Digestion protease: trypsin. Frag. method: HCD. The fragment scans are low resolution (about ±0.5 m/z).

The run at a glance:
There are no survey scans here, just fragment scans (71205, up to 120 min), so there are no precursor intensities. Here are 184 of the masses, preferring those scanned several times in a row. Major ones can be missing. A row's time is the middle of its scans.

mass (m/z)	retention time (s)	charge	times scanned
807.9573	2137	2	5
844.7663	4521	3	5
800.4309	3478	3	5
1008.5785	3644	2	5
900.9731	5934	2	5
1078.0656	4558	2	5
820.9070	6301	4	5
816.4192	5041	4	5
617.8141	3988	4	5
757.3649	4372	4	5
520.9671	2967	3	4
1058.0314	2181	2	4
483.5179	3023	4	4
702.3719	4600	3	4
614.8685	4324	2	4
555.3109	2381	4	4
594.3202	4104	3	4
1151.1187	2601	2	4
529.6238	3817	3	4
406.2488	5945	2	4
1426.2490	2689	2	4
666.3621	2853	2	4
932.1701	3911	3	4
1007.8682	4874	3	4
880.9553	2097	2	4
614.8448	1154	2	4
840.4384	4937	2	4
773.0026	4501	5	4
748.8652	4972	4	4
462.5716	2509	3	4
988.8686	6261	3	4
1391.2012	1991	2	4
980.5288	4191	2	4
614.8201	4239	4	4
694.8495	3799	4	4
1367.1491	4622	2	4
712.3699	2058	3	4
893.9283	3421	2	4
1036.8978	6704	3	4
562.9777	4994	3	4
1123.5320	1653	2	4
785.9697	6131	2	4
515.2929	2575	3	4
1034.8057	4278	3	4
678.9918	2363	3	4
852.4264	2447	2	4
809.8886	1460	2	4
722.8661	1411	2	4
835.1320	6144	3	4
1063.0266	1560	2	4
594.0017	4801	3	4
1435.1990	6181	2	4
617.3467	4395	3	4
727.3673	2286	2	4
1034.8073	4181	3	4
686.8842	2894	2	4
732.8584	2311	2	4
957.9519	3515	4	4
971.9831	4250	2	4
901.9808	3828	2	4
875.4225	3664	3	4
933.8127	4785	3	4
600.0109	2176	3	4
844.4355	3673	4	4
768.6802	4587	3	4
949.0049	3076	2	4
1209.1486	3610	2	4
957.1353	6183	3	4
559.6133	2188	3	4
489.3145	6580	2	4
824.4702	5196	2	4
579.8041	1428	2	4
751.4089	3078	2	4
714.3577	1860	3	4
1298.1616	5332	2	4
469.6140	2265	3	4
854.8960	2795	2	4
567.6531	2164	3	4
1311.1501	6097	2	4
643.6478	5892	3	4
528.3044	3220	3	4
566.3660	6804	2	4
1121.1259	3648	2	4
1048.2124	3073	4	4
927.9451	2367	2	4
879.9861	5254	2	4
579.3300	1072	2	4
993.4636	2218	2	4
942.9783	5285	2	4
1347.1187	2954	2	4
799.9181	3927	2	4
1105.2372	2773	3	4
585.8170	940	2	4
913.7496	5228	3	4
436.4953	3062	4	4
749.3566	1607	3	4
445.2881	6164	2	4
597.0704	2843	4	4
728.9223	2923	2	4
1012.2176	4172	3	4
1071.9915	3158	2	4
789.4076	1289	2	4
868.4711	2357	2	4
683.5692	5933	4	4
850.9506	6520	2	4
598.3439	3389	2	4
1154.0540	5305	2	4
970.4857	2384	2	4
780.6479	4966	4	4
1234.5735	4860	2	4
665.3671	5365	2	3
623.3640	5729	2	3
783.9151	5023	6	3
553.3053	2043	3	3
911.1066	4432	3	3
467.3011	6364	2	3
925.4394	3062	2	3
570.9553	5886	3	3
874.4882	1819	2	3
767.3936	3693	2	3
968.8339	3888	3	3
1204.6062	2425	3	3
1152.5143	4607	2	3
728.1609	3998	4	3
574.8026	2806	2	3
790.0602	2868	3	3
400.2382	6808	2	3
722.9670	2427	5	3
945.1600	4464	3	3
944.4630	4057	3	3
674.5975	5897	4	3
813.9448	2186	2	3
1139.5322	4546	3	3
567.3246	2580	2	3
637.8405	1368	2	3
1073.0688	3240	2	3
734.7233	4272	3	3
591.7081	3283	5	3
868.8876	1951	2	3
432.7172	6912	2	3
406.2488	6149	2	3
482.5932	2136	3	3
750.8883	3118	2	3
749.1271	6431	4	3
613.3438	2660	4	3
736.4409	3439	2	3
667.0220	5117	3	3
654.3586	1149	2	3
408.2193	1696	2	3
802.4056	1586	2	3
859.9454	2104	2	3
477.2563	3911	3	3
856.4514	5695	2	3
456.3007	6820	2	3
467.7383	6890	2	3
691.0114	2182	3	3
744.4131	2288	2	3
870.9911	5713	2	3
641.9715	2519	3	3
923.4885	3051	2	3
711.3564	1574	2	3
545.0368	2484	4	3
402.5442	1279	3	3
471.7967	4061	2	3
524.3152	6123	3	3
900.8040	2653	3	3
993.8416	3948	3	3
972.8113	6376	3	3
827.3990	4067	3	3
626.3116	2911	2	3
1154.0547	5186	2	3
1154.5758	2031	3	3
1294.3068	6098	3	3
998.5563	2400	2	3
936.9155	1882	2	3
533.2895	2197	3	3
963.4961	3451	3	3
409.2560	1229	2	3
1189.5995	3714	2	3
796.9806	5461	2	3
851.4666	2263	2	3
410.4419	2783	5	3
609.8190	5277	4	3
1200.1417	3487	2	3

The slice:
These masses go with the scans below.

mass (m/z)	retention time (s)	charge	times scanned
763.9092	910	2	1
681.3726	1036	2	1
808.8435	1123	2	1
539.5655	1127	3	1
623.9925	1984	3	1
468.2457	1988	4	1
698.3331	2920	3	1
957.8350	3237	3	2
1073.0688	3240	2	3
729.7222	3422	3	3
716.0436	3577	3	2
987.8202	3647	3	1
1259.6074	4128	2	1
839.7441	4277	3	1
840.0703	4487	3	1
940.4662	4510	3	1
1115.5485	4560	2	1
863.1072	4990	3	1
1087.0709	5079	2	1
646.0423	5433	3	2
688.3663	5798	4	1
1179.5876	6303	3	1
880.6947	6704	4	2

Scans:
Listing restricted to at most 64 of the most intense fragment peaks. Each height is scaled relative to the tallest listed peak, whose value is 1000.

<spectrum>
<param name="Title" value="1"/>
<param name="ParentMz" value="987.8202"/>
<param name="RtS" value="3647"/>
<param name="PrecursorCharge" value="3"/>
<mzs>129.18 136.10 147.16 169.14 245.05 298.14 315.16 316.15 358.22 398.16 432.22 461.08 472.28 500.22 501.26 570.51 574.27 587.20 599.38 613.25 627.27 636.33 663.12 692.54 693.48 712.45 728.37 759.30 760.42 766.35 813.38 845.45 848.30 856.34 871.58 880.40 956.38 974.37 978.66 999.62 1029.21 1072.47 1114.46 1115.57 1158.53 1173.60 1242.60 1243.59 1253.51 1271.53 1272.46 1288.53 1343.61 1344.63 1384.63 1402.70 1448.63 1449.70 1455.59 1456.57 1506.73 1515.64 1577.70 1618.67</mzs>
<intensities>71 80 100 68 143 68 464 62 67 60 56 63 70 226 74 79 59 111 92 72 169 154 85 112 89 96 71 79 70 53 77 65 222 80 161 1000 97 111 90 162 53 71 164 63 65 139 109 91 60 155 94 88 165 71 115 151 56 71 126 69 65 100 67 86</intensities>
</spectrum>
Rank 1: ENAEGDRTTPSIIAYTQDGETLVGQPAK (prob. 0.99)
Peak annotations:
| m/z | ion |
|---|---|
| 136.10 | imm(Y) |
| 147.16 | y1 |
| 315.16 | y3 |
| 500.22 | y5 |
| 599.38 | y6 |
| 627.27 | b12-H2O²⁺ |
| 636.33 | b12²⁺ |
| 712.45 | y7 |
| 728.37 | b14²⁺ |
| 813.38 | y8 |
| 856.34 | b8-NH3 |
| 956.38 | b9-H2O |
| 974.37 | b9 |
| 999.62 | y10 |
| 1114.46 | y11 |
| 1115.57 | y11 isotope |
| 1158.53 | b11 |
| 1173.60 | y22²⁺ |
| 1242.60 | y12 |
| 1253.51 | b12-H2O |
| 1271.53 | b12 |
| 1272.46 | b12 isotope |
| 1343.61 | y13 |
| 1344.63 | y13 isotope |
| 1384.63 | b13 |
| 1455.59 | b14 |
| 1456.57 | b14 isotope |
| 1506.73 | y14 |
| 1577.70 | y15 |
| 1618.67 | b15 |

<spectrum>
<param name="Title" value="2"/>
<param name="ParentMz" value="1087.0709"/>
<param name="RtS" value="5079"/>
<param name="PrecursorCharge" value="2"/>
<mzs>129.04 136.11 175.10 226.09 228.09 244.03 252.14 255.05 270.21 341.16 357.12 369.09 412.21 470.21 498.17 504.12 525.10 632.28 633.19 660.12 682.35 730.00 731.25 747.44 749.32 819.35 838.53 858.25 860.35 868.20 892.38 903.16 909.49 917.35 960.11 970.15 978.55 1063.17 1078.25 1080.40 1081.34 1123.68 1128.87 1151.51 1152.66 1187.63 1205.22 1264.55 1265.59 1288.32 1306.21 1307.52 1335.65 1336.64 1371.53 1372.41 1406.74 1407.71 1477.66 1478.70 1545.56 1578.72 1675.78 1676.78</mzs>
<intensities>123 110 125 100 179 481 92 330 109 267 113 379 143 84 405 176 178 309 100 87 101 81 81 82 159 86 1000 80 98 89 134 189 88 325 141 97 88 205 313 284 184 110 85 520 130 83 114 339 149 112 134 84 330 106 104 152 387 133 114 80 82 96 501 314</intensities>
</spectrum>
Rank 1: (+27.99)-IINEPTAAALAYGLDKGTGNR (prob. 0.85)
Peak annotations:
| m/z | ion |
|---|---|
| 136.11 | imm(Y) |
| 175.10 | y1 |
| 255.05 | b2 |
| 341.16 | a3 |
| 369.09 | b3 |
| 470.21 | a4 |
| 498.17 | b4 |
| 504.12 | y5 |
| 632.28 | y6 |
| 633.19 | y6 isotope |
| 747.44 | y7 |
| 749.32 | b7-H2O |
| 838.53 | y17²⁺ |
| 860.35 | y8 |
| 892.38 | b9-NH3 |
| 903.16 | y18²⁺ |
| 909.49 | b9 |
| 917.35 | y9 |
| 960.11 | y19²⁺ |
| 1078.25 | precursor-H2O²⁺ |
| 1080.40 | y10 |
| 1081.34 | y10 isotope |
| 1151.51 | y11 |
| 1152.66 | y11 isotope |
| 1264.55 | y12 |
| 1265.59 | y12 isotope |
| 1335.65 | y13 |
| 1336.64 | y13 isotope |
| 1406.74 | y14 |
| 1407.71 | y14 isotope |
| 1477.66 | y15 |
| 1478.70 | y15 isotope |
| 1578.72 | y16 |
| 1675.78 | y17 |
| 1676.78 | y17 isotope |

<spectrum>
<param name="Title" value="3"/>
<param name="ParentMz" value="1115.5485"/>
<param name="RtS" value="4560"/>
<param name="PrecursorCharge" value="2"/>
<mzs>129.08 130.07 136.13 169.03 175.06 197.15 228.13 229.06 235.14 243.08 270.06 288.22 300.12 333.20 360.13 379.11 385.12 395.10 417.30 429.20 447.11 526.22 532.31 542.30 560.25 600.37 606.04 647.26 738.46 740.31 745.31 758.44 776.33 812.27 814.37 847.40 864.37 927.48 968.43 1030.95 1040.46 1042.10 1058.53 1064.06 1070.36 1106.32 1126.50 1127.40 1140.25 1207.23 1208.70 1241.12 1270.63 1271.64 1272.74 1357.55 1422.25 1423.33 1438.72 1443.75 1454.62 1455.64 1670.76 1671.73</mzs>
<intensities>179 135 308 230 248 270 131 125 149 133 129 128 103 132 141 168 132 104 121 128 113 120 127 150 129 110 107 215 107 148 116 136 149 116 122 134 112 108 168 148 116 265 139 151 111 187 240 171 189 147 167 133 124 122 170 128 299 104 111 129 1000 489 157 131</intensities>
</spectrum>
Rank 1: PVYSLSEPSPDELAVNDELR (prob. 0.99)
Peak annotations:
| m/z | ion |
|---|---|
| 136.13 | imm(Y) |
| 169.03 | a2 |
| 175.06 | y1 |
| 197.15 | b2 |
| 270.06 | y2-H2O |
| 288.22 | y2 |
| 360.13 | b3 |
| 417.30 | y3 |
| 429.20 | b4-H2O |
| 447.11 | b4 |
| 532.31 | y4 or a5 |
| 542.30 | b5-H2O |
| 560.25 | b5 |
| 647.26 | b6 |
| 745.31 | y6 |
| 776.33 | b7 |
| 1040.46 | y9-H2O |
| 1058.53 | y9 |
| 1270.63 | y11 |
| 1271.64 | y11 isotope |
| 1357.55 | y12 |
| 1454.62 | y13 |
| 1455.64 | y13 isotope |
| 1670.76 | y15 |
| 1671.73 | y15 isotope |

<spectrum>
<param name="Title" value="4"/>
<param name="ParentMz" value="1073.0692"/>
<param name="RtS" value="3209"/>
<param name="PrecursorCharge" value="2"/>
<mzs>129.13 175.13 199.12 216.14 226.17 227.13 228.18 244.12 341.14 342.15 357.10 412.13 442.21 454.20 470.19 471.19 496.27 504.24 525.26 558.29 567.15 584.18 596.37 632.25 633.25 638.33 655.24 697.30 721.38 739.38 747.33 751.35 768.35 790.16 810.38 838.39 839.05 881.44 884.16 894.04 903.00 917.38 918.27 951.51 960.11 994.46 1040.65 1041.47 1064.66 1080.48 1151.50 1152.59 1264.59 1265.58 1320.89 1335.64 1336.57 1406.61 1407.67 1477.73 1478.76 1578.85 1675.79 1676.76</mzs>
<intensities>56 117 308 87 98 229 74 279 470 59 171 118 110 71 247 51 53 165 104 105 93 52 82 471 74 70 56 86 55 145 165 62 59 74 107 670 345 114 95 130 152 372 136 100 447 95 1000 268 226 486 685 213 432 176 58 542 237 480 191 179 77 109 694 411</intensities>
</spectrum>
Compared with scan 2, this peptide measures about 28.00 Da lighter. Recurring here: scan 2's y13, y14, y15, y16, y17, y17²⁺, y18²⁺ and y19²⁺. Moved by the same mass: that scan's b2 to 227.13, b3 to 341.14, b4 to 470.19, b9 to 881.44.
Rank 1: IINEPTAAALAYGLDKGTGNR (prob. 0.99)
Peak annotations:
| m/z | ion |
|---|---|
| 175.13 | y1 |
| 199.12 | a2 |
| 227.13 | b2 |
| 341.14 | b3 |
| 442.21 | a4 |
| 470.19 | b4 |
| 471.19 | b4 isotope |
| 504.24 | y5 |
| 567.15 | b5 |
| 632.25 | y6 |
| 633.25 | y6 isotope |
| 721.38 | b7-H2O |
| 739.38 | b7 |
| 747.33 | y7 |
| 790.16 | y16²⁺ |
| 810.38 | b8 |
| 838.39 | y17²⁺ |
| 881.44 | b9 |
| 894.04 | y18-H2O²⁺ |
| 903.00 | y18²⁺ |
| 917.38 | y9 |
| 918.27 | y9 isotope |
| 960.11 | y19²⁺ |
| 994.46 | b10 |
| 1080.48 | y10 |
| 1151.50 | y11 |
| 1152.59 | y11 isotope |
| 1264.59 | y12 |
| 1265.58 | y12 isotope |
| 1335.64 | y13 |
| 1336.57 | y13 isotope |
| 1406.61 | y14 |
| 1407.67 | y14 isotope |
| 1477.73 | y15 |
| 1478.76 | y15 isotope |
| 1578.85 | y16 |
| 1675.79 | y17 |
| 1676.76 | y17 isotope |

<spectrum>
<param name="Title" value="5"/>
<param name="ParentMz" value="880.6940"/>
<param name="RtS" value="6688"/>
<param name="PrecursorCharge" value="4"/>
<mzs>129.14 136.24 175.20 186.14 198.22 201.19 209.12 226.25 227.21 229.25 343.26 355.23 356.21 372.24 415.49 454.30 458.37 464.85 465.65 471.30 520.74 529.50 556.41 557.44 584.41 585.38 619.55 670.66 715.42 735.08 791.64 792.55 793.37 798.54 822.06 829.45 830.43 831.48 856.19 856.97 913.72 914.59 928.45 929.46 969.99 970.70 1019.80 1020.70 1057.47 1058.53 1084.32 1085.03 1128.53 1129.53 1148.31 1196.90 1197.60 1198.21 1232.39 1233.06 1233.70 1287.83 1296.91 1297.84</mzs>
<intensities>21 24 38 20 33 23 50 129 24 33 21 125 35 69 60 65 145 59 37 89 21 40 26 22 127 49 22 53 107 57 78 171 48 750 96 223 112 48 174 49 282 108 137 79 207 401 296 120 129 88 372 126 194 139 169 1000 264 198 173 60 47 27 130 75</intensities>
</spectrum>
Rank 1: AHYVLMNVEAPQEVIDELETTFRFNDAVIR (prob. 0.99)
Peak annotations:
| m/z | ion |
|---|---|
| 175.20 | y1 |
| 209.12 | b2 |
| 372.24 | b3 |
| 458.37 | y4 |
| 464.85 | b8²⁺ |
| 471.30 | b4 |
| 529.50 | b9²⁺ |
| 584.41 | b5 |
| 585.38 | b5 isotope |
| 715.42 | b6 |
| 735.08 | y12²⁺ |
| 798.54 | y20³⁺ |
| 822.06 | y21³⁺ |
| 829.45 | b7 |
| 830.43 | b7 isotope |
| 856.19 | y14²⁺ |
| 913.72 | y15²⁺ |
| 928.45 | b8 |
| 929.46 | b8 isotope |
| 969.99 | b17²⁺ or y16²⁺ |
| 1019.80 | y17²⁺ |
| 1057.47 | b9 |
| 1058.53 | b9 isotope |
| 1084.32 | y18²⁺ |
| 1128.53 | b10 |
| 1129.53 | b10 isotope |
| 1148.31 | y19²⁺ |
| 1196.90 | y20²⁺ |
| 1197.60 | a11 |
| 1232.39 | y21²⁺ |
| 1287.83 | y22-H2O²⁺ |
| 1296.91 | y22²⁺ |

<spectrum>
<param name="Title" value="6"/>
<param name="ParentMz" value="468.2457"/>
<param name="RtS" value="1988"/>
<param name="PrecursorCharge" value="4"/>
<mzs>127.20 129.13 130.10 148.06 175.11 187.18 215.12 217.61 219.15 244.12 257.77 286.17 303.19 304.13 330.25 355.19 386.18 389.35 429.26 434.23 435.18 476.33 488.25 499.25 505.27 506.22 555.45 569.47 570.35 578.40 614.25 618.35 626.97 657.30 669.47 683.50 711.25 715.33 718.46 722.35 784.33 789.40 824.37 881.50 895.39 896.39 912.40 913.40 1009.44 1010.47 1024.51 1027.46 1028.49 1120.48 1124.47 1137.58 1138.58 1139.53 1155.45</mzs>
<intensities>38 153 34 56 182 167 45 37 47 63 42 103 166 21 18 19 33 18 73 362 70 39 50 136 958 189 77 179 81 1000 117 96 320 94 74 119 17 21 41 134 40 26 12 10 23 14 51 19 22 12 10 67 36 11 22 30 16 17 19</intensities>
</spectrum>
Rank 1: KDQGIDLRNDPLAMQR (prob. 0.99)
Peak annotations:
| m/z | ion |
|---|---|
| 175.11 | y1 |
| 215.12 | b4²⁺ |
| 217.61 | y3²⁺ |
| 244.12 | b2 |
| 286.17 | y2-NH3 |
| 303.19 | y2 |
| 429.26 | b4 |
| 434.23 | y3 |
| 435.18 | y3 isotope |
| 488.25 | y4-NH3 |
| 505.27 | y4 |
| 506.22 | y4 isotope |
| 569.47 | b10-H2O²⁺ |
| 578.40 | b10²⁺ |
| 618.35 | y5 |
| 626.97 | b11²⁺ |
| 657.30 | b6 |
| 683.50 | b12²⁺ |
| 715.33 | y6 |
| 784.33 | b14²⁺ |
| 1137.58 | b10-H2O |

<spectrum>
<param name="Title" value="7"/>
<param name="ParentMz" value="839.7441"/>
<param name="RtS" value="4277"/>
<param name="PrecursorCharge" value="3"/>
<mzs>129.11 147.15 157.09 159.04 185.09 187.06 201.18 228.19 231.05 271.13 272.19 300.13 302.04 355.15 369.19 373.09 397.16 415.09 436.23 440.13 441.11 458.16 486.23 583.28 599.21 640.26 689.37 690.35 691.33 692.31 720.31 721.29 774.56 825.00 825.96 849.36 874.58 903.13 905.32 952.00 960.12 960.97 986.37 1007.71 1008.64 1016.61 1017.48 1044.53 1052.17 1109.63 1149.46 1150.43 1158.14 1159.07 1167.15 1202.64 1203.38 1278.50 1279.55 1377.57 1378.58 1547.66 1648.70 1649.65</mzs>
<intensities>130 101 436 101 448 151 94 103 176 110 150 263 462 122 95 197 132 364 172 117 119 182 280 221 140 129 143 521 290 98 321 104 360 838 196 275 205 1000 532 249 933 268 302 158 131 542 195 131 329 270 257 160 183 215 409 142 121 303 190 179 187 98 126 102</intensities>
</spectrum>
Rank 1: LADDALNGVTGLVEYHEHFNRF (prob. 0.99)
Peak annotations:
| m/z | ion |
|---|---|
| 157.09 | a2 |
| 185.09 | b2 |
| 272.19 | a3 |
| 300.13 | b3 |
| 397.16 | b4-H2O |
| 415.09 | b4 |
| 436.23 | y3 |
| 458.16 | a5 |
| 486.23 | b5 |
| 583.28 | y4 |
| 599.21 | b6 |
| 689.37 | y10²⁺ |
| 720.31 | y5 |
| 721.29 | y5 isotope |
| 774.56 | y12²⁺ |
| 825.00 | y13²⁺ |
| 849.36 | y6 |
| 874.58 | y14²⁺ |
| 903.13 | y15²⁺ |
| 960.12 | y16²⁺ |
| 986.37 | y7 |
| 1016.61 | y17²⁺ |
| 1052.17 | y18²⁺ |
| 1109.63 | y19²⁺ |
| 1149.46 | y8 |
| 1150.43 | y8 isotope |
| 1158.14 | y20-H2O²⁺ |
| 1167.15 | y20²⁺ |
| 1202.64 | y21²⁺ |
| 1278.50 | y9 |
| 1279.55 | y9 isotope |
| 1377.57 | y10 |
| 1378.58 | y10 isotope |
| 1547.66 | y12 |
| 1648.70 | y13 |
| 1649.65 | y13 isotope |

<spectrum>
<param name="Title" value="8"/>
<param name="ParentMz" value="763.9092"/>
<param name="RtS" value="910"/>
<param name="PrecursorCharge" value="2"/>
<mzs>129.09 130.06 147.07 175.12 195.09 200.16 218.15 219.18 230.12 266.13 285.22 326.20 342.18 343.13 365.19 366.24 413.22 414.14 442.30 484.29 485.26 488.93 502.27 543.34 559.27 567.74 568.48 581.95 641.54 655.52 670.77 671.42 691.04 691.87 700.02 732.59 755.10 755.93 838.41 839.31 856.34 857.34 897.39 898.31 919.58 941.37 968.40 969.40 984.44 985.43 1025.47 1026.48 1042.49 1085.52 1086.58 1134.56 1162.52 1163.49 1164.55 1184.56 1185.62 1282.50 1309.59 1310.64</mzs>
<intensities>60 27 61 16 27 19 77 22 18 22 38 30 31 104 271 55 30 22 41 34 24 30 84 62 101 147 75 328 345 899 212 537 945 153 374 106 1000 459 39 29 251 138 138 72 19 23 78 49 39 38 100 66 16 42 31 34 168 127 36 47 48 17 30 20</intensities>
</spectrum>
Rank 1: AN(+0.98)RVTKPEAGHFAK (prob. 0.98)
Peak annotations:
| m/z | ion |
|---|---|
| 129.09 | y1-H2O |
| 147.07 | y1 |
| 200.16 | y2-H2O |
| 218.15 | y2 |
| 326.20 | b3-NH3 |
| 343.13 | b3 |
| 365.19 | y3 |
| 366.24 | y3 isotope |
| 442.30 | b4 |
| 502.27 | y4 |
| 559.27 | y5 |
| 581.95 | b11²⁺ |
| 655.52 | b12²⁺ |
| 670.77 | y12²⁺ |
| 671.42 | b6 |
| 691.04 | b13²⁺ |
| 755.10 | precursor-H2O²⁺ |
| 838.41 | y8-H2O |
| 856.34 | y8 |
| 857.34 | y8 isotope |
| 897.39 | b8 |
| 898.31 | b8 isotope |
| 968.40 | b9 |
| 969.40 | b9 isotope |
| 984.44 | y9 |
| 1025.47 | b10 |
| 1026.48 | b10 isotope |
| 1085.52 | y10 |
| 1086.58 | y10 isotope |
| 1134.56 | a11 |
| 1162.52 | b11 |
| 1163.49 | b11 isotope |
| 1184.56 | y11 |
| 1309.59 | b12 |
| 1310.64 | b12 isotope |

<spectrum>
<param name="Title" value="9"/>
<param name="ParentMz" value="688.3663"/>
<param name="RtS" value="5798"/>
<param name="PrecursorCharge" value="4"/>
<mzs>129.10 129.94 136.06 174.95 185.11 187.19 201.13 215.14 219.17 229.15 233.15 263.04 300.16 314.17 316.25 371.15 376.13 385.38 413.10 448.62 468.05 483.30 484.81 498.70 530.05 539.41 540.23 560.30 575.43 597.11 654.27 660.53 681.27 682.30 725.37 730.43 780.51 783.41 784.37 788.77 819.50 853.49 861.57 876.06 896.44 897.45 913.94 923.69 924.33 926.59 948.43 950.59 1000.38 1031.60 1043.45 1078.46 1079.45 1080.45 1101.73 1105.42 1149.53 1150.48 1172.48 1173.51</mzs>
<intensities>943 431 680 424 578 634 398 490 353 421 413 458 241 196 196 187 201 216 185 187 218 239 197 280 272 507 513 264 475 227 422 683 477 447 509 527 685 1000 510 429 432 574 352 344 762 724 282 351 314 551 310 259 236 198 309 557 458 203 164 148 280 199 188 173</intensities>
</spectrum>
Rank 1: ELRAALELFEQEGLAPYLSRWEK isolated at M+2 (prob. 0.90)
Peak annotations:
| m/z | ion |
|---|---|
| 129.10 | y1-H2O |
| 136.06 | imm(Y) |
| 215.14 | a2 |
| 371.15 | a3 |
| 448.62 | b8²⁺ |
| 575.43 | y9²⁺ |
| 654.27 | b6 |
| 660.53 | y11²⁺ |
| 725.37 | y12²⁺ |
| 783.41 | b7 |
| 784.37 | b7 isotope |
| 788.77 | y13²⁺ |
| 853.49 | y14²⁺ |
| 896.44 | b8 |
| 1043.45 | b9 |
| 1078.46 | y8 |
| 1079.45 | y8 isotope |
| 1149.53 | y9 |
| 1150.48 | y9 isotope |
| 1172.48 | b10 |
| 1173.51 | b10 isotope |

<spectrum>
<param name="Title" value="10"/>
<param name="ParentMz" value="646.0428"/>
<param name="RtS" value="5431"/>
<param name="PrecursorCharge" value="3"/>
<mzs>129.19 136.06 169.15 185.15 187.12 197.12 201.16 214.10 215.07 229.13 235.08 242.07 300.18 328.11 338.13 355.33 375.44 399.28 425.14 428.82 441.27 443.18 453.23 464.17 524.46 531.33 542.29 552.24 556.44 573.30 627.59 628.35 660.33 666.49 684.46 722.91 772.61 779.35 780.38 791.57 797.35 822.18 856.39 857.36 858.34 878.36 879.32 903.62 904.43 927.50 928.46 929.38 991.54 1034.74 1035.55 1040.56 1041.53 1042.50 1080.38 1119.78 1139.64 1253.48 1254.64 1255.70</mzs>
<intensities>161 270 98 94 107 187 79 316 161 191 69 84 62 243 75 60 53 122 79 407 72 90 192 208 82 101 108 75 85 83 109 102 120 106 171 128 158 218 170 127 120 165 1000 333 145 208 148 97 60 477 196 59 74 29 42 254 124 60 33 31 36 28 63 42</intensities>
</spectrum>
Rank 1: QILDVLDVIAPVEVREK (prob. 0.50) or QILDVIDVIAPVEVREK (prob. 0.50)
The I/L forms fit the peaks equally well.
Peak annotations, assuming the first:
| m/z | ion |
|---|---|
| 214.10 | a2 |
| 242.07 | b2 |
| 338.13 | b3-NH3 |
| 355.33 | b3 |
| 428.82 | y7²⁺ |
| 453.23 | b4-NH3 |
| 464.17 | y8²⁺ |
| 531.33 | y4 |
| 552.24 | b5-NH3 |
| 660.33 | y5 |
| 684.46 | y12²⁺ |
| 779.35 | b7-H2O |
| 791.57 | y14²⁺ |
| 797.35 | b7 |
| 822.18 | b15-H2O²⁺ |
| 856.39 | y7 |
| 857.36 | y7 isotope |
| 927.50 | y8 |
| 928.46 | y8 isotope |
| 991.54 | b9-H2O |
| 1040.56 | y9 |
| 1041.53 | y9 isotope |
| 1139.64 | y10 |
| 1254.64 | y11 |
| 1255.70 | y11 isotope |

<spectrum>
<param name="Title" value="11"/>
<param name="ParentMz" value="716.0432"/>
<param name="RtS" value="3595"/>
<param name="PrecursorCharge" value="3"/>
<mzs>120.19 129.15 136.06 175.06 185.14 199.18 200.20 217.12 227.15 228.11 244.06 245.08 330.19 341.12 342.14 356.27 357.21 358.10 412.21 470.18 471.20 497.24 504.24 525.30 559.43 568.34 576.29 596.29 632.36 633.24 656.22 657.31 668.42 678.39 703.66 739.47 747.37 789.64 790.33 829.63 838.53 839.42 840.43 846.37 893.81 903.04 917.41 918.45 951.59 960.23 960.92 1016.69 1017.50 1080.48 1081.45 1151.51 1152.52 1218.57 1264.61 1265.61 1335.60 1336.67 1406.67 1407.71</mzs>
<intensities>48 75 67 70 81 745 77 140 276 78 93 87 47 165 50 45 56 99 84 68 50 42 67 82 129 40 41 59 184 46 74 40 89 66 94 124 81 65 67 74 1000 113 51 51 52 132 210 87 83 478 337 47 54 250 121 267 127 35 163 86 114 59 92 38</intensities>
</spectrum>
Against scan 4, the neutral mass is about 0.98 Da heavier. The peaks in common include scan 4's y11, y12, y13, y14, y16²⁺, y17²⁺, y18²⁺ and y19²⁺.
Rank 1: IIN(+0.98)EPTAAALAYGLDKGTGNR (prob. 0.95)
Peak annotations:
| m/z | ion |
|---|---|
| 136.06 | imm(Y) |
| 175.06 | y1 |
| 199.18 | a2 |
| 227.15 | b2 |
| 471.20 | b4 |
| 504.24 | y5 |
| 559.43 | y17³⁺ |
| 568.34 | b5 |
| 576.29 | y11²⁺ |
| 632.36 | y6 |
| 633.24 | y6 isotope |
| 668.42 | y13²⁺ |
| 703.66 | y14²⁺ |
| 739.47 | y15²⁺ |
| 747.37 | y7 |
| 790.33 | y16²⁺ |
| 838.53 | y17²⁺ |
| 903.04 | y18²⁺ |
| 917.41 | y9 |
| 918.45 | y9 isotope |
| 951.59 | y19-H2O²⁺ |
| 960.23 | y19²⁺ |
| 1017.50 | y20²⁺ |
| 1080.48 | y10 |
| 1081.45 | y10 isotope |
| 1151.51 | y11 |
| 1152.52 | y11 isotope |
| 1264.61 | y12 |
| 1265.61 | y12 isotope |
| 1335.60 | y13 |
| 1336.67 | y13 isotope |
| 1406.67 | y14 |
| 1407.71 | y14 isotope |

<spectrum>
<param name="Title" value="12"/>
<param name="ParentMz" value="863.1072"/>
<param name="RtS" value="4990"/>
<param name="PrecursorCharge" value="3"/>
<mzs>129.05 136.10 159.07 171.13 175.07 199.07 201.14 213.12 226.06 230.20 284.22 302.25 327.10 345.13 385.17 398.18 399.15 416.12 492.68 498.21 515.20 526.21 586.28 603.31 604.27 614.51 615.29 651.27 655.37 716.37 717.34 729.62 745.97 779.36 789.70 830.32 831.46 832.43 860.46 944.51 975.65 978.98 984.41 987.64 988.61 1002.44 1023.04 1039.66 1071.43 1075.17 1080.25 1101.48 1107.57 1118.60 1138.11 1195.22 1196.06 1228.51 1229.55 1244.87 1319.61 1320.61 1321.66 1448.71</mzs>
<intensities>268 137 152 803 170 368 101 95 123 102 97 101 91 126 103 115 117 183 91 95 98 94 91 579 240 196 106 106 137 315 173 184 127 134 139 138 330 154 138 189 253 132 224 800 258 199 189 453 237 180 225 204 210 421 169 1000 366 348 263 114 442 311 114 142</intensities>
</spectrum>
Rank 1: VVNDN(+0.98)APQTAKEPDYLDIPAFLR (prob. 0.55) or VVN(+0.98)DNAPQTAKEPDYLDIPAFLR (prob. 0.40)
The peaks do not settle the modification site.
Peak annotations, assuming the first:
| m/z | ion |
|---|---|
| 136.10 | imm(Y) |
| 171.13 | a2 |
| 175.07 | y1 |
| 199.07 | b2 |
| 302.25 | y5²⁺ |
| 515.20 | a5 |
| 526.21 | b5-NH3 or y13³⁺ |
| 586.28 | y5-NH3 or a6 |
| 603.31 | y5 |
| 604.27 | y5 isotope |
| 651.27 | y11-H2O²⁺ |
| 716.37 | y6 |
| 717.34 | y6 isotope |
| 830.32 | y22³⁺ |
| 831.46 | y7 |
| 832.43 | y7 isotope |
| 944.51 | y8 |
| 984.41 | b18-NH3²⁺ or b18-H2O²⁺ |
| 987.64 | y17²⁺ |
| 1023.04 | y18²⁺ |
| 1107.57 | y9 |
| 1138.11 | y20²⁺ |
| 1195.22 | y21²⁺ |
| 1244.87 | y22²⁺ |
| 1319.61 | y11 |
| 1320.61 | y11 isotope |
| 1448.71 | y12 |

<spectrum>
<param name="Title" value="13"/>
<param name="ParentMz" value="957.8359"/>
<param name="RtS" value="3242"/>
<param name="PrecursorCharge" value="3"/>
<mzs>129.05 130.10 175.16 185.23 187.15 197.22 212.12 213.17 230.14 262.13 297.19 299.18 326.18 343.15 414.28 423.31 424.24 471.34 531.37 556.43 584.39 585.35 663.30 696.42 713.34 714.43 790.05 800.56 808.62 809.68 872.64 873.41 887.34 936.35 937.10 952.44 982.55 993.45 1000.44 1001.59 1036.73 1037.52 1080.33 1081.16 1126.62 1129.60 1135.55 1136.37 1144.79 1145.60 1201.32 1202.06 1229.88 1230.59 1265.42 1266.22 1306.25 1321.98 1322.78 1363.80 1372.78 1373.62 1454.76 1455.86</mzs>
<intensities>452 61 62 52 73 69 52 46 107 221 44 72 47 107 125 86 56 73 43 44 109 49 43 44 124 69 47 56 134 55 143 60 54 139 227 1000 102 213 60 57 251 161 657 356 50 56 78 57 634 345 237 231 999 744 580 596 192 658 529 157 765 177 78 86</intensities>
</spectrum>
Rank 1: KTLAGLESSIQQGQQQLSELRANESR (prob. 0.50) or KTIAGLESSIQQGQQQLSELRANESR (prob. 0.50)
The I/L forms fit the peaks equally well.
Peak annotations, assuming the first:
| m/z | ion |
|---|---|
| 175.16 | y1 |
| 212.12 | b2-H2O |
| 230.14 | b2 |
| 262.13 | y2 |
| 326.18 | b3-NH3 |
| 343.15 | b3 |
| 414.28 | b4 |
| 423.31 | y7²⁺ |
| 471.34 | b5 |
| 531.37 | y9²⁺ |
| 584.39 | b6 |
| 585.35 | b6 isotope |
| 696.42 | b7-NH3 |
| 713.34 | b7 |
| 800.56 | b8 |
| 808.62 | y14²⁺ |
| 872.64 | y15²⁺ |
| 887.34 | b9 |
| 936.35 | y16²⁺ |
| 982.55 | b10-H2O |
| 993.45 | y17²⁺ |
| 1000.44 | b10 |
| 1036.73 | y18²⁺ |
| 1080.33 | y19²⁺ |
| 1135.55 | y20-H2O²⁺ |
| 1144.79 | y20²⁺ |
| 1201.32 | y21²⁺ |
| 1229.88 | y22²⁺ |
| 1265.42 | y23²⁺ |
| 1321.98 | y24²⁺ |

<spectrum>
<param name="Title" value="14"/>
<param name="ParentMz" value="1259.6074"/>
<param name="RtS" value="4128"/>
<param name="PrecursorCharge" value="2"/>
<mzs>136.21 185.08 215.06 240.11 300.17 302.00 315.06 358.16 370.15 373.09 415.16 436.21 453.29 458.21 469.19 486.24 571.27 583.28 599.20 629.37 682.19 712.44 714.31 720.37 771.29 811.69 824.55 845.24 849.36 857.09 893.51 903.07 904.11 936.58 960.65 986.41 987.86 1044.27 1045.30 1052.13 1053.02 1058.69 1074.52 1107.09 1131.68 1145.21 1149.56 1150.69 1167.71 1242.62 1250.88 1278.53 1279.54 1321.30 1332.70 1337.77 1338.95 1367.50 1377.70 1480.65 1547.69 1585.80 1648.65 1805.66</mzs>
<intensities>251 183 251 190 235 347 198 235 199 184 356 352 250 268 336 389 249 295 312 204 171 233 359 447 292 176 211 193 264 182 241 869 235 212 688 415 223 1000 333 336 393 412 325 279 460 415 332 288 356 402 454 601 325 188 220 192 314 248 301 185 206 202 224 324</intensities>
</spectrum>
Against scan 7, the neutral mass is about 0.99 Da heavier. Shared peaks include that scan's y6, y7, y8, y9, y10, y12, y13 and y15²⁺.
Rank 1: LADDALN(+0.98)GVTGLVEYHEHFNRF (prob. 0.99)
Peak annotations:
| m/z | ion |
|---|---|
| 136.21 | imm(Y) |
| 185.08 | b2 |
| 300.17 | b3 |
| 415.16 | b4 |
| 436.21 | y3 |
| 458.21 | a5 |
| 486.24 | b5 |
| 571.27 | a6 |
| 583.28 | y4 |
| 599.20 | b6 |
| 714.31 | b7 |
| 720.37 | y5 |
| 771.29 | b8 |
| 849.36 | y6 |
| 903.07 | y15²⁺ |
| 960.65 | y16²⁺ |
| 986.41 | y7 |
| 1149.56 | y8 |
| 1150.69 | y8 isotope |
| 1167.71 | y20²⁺ |
| 1250.88 | precursor-H2O²⁺ |
| 1278.53 | y9 |
| 1279.54 | y9 isotope |
| 1377.70 | y10 |
| 1547.69 | y12 |
| 1648.65 | y13 |

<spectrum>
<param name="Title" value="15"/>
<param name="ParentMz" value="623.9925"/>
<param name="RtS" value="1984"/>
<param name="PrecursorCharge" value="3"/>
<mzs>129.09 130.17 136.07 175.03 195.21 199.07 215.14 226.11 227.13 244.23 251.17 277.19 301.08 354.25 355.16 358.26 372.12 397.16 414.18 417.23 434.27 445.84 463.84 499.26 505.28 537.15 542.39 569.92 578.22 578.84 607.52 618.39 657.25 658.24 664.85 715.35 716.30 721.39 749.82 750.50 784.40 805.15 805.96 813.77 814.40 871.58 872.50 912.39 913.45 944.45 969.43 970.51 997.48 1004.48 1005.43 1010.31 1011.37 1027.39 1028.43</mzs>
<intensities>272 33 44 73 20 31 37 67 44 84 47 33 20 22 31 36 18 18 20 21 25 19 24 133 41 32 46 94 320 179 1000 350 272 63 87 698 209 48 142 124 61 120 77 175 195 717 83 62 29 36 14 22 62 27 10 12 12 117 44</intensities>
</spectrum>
Same neutral mass as scan 6, at another charge and at about the same time. Recurring here: scan 6's b6, b10²⁺, b14²⁺, y1, y3, y4, y5 and y6.
Rank 1: KDQGIDLRNDPLAMQR (prob. 0.99)
Peak annotations:
| m/z | ion |
|---|---|
| 175.03 | y1 |
| 215.14 | b4²⁺ |
| 226.11 | b2-H2O |
| 244.23 | b2 |
| 354.25 | b3-H2O |
| 355.16 | b3-NH3 |
| 358.26 | y6²⁺ |
| 372.12 | b3 |
| 417.23 | y3-NH3 |
| 434.27 | y3 |
| 505.28 | y4 |
| 578.22 | b10²⁺ |
| 607.52 | y10²⁺ |
| 618.39 | y5 |
| 657.25 | b6 |
| 658.24 | b6 isotope |
| 664.85 | y11²⁺ |
| 715.35 | y6 |
| 716.30 | y6 isotope |
| 721.39 | y12²⁺ |
| 749.82 | y13²⁺ |
| 784.40 | b14²⁺ |
| 805.15 | y14-H2O²⁺ |
| 814.40 | y14²⁺ |
| 871.58 | y15²⁺ |
| 944.45 | y8 |

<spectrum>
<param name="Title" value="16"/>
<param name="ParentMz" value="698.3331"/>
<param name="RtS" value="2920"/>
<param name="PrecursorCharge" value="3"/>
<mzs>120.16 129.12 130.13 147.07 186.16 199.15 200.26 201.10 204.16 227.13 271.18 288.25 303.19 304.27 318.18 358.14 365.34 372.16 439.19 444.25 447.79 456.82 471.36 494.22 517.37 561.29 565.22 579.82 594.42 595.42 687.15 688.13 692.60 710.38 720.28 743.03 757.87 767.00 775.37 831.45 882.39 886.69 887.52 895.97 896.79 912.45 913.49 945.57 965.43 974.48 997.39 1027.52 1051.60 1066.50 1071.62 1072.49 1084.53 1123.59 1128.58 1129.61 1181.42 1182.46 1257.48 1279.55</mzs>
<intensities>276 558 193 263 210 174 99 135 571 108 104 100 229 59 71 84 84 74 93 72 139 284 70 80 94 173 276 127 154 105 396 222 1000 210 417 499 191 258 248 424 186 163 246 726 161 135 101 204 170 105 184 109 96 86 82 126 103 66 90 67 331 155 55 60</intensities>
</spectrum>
Rank 1: MRFGIDMNTDHTLEEVGK (prob. 0.99)
Peak annotations:
| m/z | ion |
|---|---|
| 120.16 | imm(F) |
| 129.12 | y1-H2O |
| 147.07 | y1 |
| 186.16 | y2-H2O |
| 204.16 | y2 |
| 271.18 | b2-NH3 |
| 288.25 | b2 |
| 303.19 | y3 |
| 456.82 | y8²⁺ |
| 561.29 | y5 |
| 565.22 | y10²⁺ |
| 687.15 | y12²⁺ |
| 692.60 | precursor-H2O³⁺ |
| 710.38 | b12²⁺ |
| 720.28 | b6 |
| 757.87 | b13-H2O²⁺ |
| 767.00 | b13²⁺ |
| 775.37 | y7 |
| 831.45 | b14²⁺ |
| 895.97 | b15²⁺ |
| 912.45 | y8 |
| 945.57 | b16²⁺ |
| 965.43 | b8 |
| 1027.52 | y9 |
| 1066.50 | b9 |
| 1128.58 | y10 |
| 1129.61 | y10 isotope |
| 1181.42 | b10 |
| 1182.46 | b10 isotope |

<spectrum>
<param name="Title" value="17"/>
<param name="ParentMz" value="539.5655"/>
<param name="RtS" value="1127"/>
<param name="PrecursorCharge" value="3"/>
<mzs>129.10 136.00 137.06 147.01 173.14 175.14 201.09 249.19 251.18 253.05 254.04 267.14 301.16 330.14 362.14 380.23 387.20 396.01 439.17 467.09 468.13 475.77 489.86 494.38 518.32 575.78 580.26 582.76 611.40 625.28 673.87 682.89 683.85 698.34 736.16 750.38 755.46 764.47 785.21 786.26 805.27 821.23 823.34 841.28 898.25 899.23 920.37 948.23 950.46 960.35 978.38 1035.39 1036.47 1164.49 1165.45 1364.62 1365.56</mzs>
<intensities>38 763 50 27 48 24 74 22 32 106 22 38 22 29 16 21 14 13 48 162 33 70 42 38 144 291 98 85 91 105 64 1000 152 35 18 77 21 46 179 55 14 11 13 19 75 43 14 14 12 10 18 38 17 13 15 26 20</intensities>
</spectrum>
Rank 1: AEEHISSSHGDVDYA (prob. 0.99)
Peak annotations:
| m/z | ion |
|---|---|
| 136.00 | imm(Y) |
| 173.14 | a2 |
| 201.09 | b2 |
| 253.05 | y2 |
| 330.14 | b3 |
| 439.17 | a4 |
| 467.09 | b4 or y4 |
| 475.77 | y9²⁺ |
| 489.86 | b9²⁺ |
| 518.32 | b10²⁺ |
| 575.78 | y11²⁺ or b11²⁺ |
| 580.26 | b5 |
| 625.28 | b12²⁺ |
| 673.87 | b13-H2O²⁺ |
| 682.89 | b13²⁺ |
| 755.46 | b14-H2O²⁺ |
| 841.28 | b8 |
| 978.38 | b9 |
| 1035.39 | b10 |
| 1036.47 | b10 isotope |
| 1364.62 | b13 |
| 1365.56 | b13 isotope |

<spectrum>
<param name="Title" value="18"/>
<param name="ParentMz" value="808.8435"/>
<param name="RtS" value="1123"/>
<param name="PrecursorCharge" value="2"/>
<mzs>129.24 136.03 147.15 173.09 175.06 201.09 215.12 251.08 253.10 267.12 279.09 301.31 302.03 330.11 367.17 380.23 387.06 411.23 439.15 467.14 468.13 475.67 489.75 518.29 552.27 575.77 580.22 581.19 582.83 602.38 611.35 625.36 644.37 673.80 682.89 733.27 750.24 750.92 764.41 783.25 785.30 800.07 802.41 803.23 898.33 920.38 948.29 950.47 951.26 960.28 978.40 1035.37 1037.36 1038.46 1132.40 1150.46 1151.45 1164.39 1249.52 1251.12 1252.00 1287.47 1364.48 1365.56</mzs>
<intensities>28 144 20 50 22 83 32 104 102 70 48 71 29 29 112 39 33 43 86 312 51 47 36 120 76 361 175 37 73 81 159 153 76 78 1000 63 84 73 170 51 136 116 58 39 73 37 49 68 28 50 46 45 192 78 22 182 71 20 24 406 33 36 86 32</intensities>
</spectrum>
Same neutral mass as scan 17, in a different charge state and at about the same time. Shared peaks include that scan's b9, b10, b10²⁺, b12²⁺, b13, b13²⁺, y2 and y9²⁺.
Rank 1: AEEHISSSHGDVDYA (prob. 0.99)
Peak annotations:
| m/z | ion |
|---|---|
| 136.03 | imm(Y) |
| 173.09 | a2 |
| 201.09 | b2 |
| 253.10 | y2 |
| 302.03 | a3 |
| 330.11 | b3 |
| 439.15 | a4 |
| 467.14 | y4 or b4 |
| 475.67 | y9²⁺ |
| 518.29 | b10²⁺ |
| 552.27 | a5 |
| 575.77 | y11²⁺ or b11²⁺ |
| 580.22 | b5 |
| 581.19 | b5 isotope |
| 625.36 | b12²⁺ |
| 644.37 | y12²⁺ |
| 682.89 | b13²⁺ |
| 764.41 | b14²⁺ or y14-H2O²⁺ |
| 800.07 | precursor-H2O²⁺ |
| 960.28 | b9-H2O |
| 978.40 | b9 |
| 1035.37 | b10 |
| 1037.36 | y10 |
| 1038.46 | y10 isotope |
| 1150.46 | y11 or b11 |
| 1249.52 | b12 |
| 1287.47 | y12 |
| 1364.48 | b13 |
| 1365.56 | b13 isotope |

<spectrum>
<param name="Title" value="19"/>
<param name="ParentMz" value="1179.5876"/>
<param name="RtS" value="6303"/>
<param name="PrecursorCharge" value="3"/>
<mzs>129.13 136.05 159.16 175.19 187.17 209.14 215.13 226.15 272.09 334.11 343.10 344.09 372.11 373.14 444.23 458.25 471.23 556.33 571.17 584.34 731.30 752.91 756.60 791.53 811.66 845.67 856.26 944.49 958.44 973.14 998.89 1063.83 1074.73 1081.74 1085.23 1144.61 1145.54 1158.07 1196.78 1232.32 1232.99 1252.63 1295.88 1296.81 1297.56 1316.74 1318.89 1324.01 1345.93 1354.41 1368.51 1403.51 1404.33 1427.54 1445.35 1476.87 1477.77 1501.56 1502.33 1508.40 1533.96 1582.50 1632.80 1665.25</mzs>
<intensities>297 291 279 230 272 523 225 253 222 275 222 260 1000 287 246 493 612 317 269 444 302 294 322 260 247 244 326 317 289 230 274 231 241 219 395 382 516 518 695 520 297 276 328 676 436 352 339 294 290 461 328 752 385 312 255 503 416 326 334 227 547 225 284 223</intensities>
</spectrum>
Rank 1: AHYVLM(+15.99)NVEAPQEVIDELETTFRFNDAVIR isolated at M+1 (prob. 0.75) or AHYVLM(+15.99)N(+0.98)VEAPQEVIDELETTFRFNDAVIR (prob. 0.05)
The extra dalton could be deamidation or an isotope peak.
Peak annotations, assuming the first:
| m/z | ion |
|---|---|
| 136.05 | imm(Y) |
| 175.19 | y1 |
| 209.14 | b2 |
| 344.09 | a3 or y6²⁺ |
| 372.11 | b3 |
| 373.14 | b3 isotope |
| 458.25 | y4 |
| 471.23 | b4 |
| 556.33 | y5-NH3 or a5 |
| 584.34 | b5 |
| 731.30 | b6 |
| 791.53 | y13²⁺ |
| 856.26 | b15²⁺ or y14²⁺ |
| 944.49 | b8 |
| 1144.61 | b10 |
| 1196.78 | y20²⁺ |
| 1232.32 | y21²⁺ |
| 1296.81 | y22²⁺ |
| 1403.51 | y24²⁺ |
| 1476.87 | y25²⁺ |

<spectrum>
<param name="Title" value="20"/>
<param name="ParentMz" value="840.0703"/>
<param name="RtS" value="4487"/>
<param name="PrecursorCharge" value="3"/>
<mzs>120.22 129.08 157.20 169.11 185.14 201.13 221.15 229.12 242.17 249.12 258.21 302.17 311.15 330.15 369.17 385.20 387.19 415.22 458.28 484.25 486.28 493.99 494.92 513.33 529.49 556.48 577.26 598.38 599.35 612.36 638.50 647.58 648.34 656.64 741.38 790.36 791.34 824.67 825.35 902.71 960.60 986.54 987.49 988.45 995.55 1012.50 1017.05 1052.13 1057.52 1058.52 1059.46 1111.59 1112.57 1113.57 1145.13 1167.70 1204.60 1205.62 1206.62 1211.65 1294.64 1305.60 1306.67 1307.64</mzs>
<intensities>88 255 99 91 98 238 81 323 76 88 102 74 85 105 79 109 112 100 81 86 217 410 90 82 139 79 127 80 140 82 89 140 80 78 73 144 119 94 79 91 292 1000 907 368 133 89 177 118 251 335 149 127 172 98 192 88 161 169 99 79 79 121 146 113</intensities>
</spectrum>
The same neutral mass as scan 14, in a different charge state, but 6 min later. The peaks in common include scan 14's b2, b4, b5, b6, y7, y16²⁺ and y20²⁺.
Rank 1: LADDALN(+0.98)GVTGLVEYHEHFNRF (prob. 0.50)
Peak annotations:
| m/z | ion |
|---|---|
| 120.22 | imm(F) |
| 157.20 | a2 |
| 185.14 | b2 |
| 387.19 | a4 |
| 415.22 | b4 |
| 458.28 | a5 |
| 486.28 | b5 |
| 493.99 | y7²⁺ |
| 599.35 | b6 |
| 825.35 | y13²⁺ |
| 960.60 | y16²⁺ |
| 986.54 | y7 |
| 1017.05 | y17²⁺ |
| 1167.70 | y20²⁺ |

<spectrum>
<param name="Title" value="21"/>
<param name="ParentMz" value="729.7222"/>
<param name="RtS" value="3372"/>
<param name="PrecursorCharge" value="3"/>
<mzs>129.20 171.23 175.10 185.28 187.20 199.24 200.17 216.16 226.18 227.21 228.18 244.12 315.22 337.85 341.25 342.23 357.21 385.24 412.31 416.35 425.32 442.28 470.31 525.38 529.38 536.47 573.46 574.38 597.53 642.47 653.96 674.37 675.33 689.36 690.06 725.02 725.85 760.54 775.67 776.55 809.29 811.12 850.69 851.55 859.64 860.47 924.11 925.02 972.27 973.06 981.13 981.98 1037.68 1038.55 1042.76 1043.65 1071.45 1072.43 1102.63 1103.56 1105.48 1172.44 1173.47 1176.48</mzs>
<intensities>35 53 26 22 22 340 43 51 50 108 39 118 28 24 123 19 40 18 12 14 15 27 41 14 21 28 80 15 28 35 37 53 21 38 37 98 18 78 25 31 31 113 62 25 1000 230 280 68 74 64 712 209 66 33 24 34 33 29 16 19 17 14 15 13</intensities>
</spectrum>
Rank 1: none found

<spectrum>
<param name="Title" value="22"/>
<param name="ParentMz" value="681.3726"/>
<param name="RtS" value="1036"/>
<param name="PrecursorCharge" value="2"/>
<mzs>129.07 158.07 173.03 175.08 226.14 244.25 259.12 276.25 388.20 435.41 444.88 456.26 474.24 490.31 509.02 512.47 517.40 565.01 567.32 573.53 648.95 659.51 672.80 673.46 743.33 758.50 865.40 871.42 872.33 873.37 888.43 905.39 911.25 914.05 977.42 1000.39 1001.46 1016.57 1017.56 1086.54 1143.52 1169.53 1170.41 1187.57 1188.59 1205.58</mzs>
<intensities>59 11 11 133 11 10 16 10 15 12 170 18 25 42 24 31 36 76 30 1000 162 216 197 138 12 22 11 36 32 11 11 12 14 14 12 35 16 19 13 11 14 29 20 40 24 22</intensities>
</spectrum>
Rank 1: TDKEIRETLTR (prob. 0.99)
Peak annotations:
| m/z | ion |
|---|---|
| 175.08 | y1 |
| 444.88 | y7²⁺ |
| 474.24 | b4 |
| 490.31 | y4 |
| 573.53 | y9²⁺ |
| 743.33 | b6 |
| 758.50 | y6-NH3 |
| 871.42 | y7-NH3 |
| 1000.39 | y8-NH3 |
| 1001.46 | y8-NH3 isotope |
| 1086.54 | b9 |
| 1169.53 | b10-H2O |
| 1170.41 | b10-H2O isotope |
| 1187.57 | b10 |
| 1188.59 | b10 isotope |

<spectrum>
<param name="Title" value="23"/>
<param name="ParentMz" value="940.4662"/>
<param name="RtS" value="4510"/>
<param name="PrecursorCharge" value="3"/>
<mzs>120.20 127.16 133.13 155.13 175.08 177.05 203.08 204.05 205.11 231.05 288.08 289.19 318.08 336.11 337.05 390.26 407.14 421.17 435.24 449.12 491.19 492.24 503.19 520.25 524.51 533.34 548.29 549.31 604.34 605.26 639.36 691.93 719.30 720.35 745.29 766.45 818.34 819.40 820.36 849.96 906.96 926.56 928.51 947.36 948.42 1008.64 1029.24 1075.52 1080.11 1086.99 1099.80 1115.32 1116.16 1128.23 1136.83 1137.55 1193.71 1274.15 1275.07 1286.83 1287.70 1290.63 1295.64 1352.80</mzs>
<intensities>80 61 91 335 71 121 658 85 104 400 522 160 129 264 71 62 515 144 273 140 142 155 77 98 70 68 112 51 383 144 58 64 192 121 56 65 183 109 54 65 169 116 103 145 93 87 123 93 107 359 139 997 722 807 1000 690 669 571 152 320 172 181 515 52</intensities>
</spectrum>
Rank 1: unknown

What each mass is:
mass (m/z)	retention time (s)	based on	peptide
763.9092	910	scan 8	AN(+0.98)RVTKPEAGHFAK
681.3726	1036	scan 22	TDKEIRETLTR
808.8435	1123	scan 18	AEEHISSSHGDVDYA
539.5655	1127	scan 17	AEEHISSSHGDVDYA
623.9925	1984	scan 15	KDQGIDLRNDPLAMQR
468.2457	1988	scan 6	KDQGIDLRNDPLAMQR
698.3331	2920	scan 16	MRFGIDMNTDHTLEEVGK
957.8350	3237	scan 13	KTLAGLESSIQQGQQQLSELRANESR (I or L uncertain)
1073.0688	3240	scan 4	IINEPTAAALAYGLDKGTGNR
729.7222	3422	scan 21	unassigned
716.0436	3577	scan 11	IIN(+0.98)EPTAAALAYGLDKGTGNR
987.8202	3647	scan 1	ENAEGDRTTPSIIAYTQDGETLVGQPAK
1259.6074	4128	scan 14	LADDALN(+0.98)GVTGLVEYHEHFNRF
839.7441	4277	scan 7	LADDALNGVTGLVEYHEHFNRF
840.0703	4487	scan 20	LADDALN(+0.98)GVTGLVEYHEHFNRF (uncertain)
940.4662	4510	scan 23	unassigned
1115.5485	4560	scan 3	PVYSLSEPSPDELAVNDELR
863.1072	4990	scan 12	VVNDN(+0.98)APQTAKEPDYLDIPAFLR (site uncertain)
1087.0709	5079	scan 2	(+27.99)-IINEPTAAALAYGLDKGTGNR
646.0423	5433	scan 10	QILDVLDVIAPVEVREK (I or L uncertain)
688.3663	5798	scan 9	ELRAALELFEQEGLAPYLSRWEK isolated at M+2
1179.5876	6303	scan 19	AHYVLM(+15.99)NVEAPQEVIDELETTFRFNDAVIR isolated at M+1 (uncertain)
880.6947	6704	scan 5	AHYVLMNVEAPQEVIDELETTFRFNDAVIR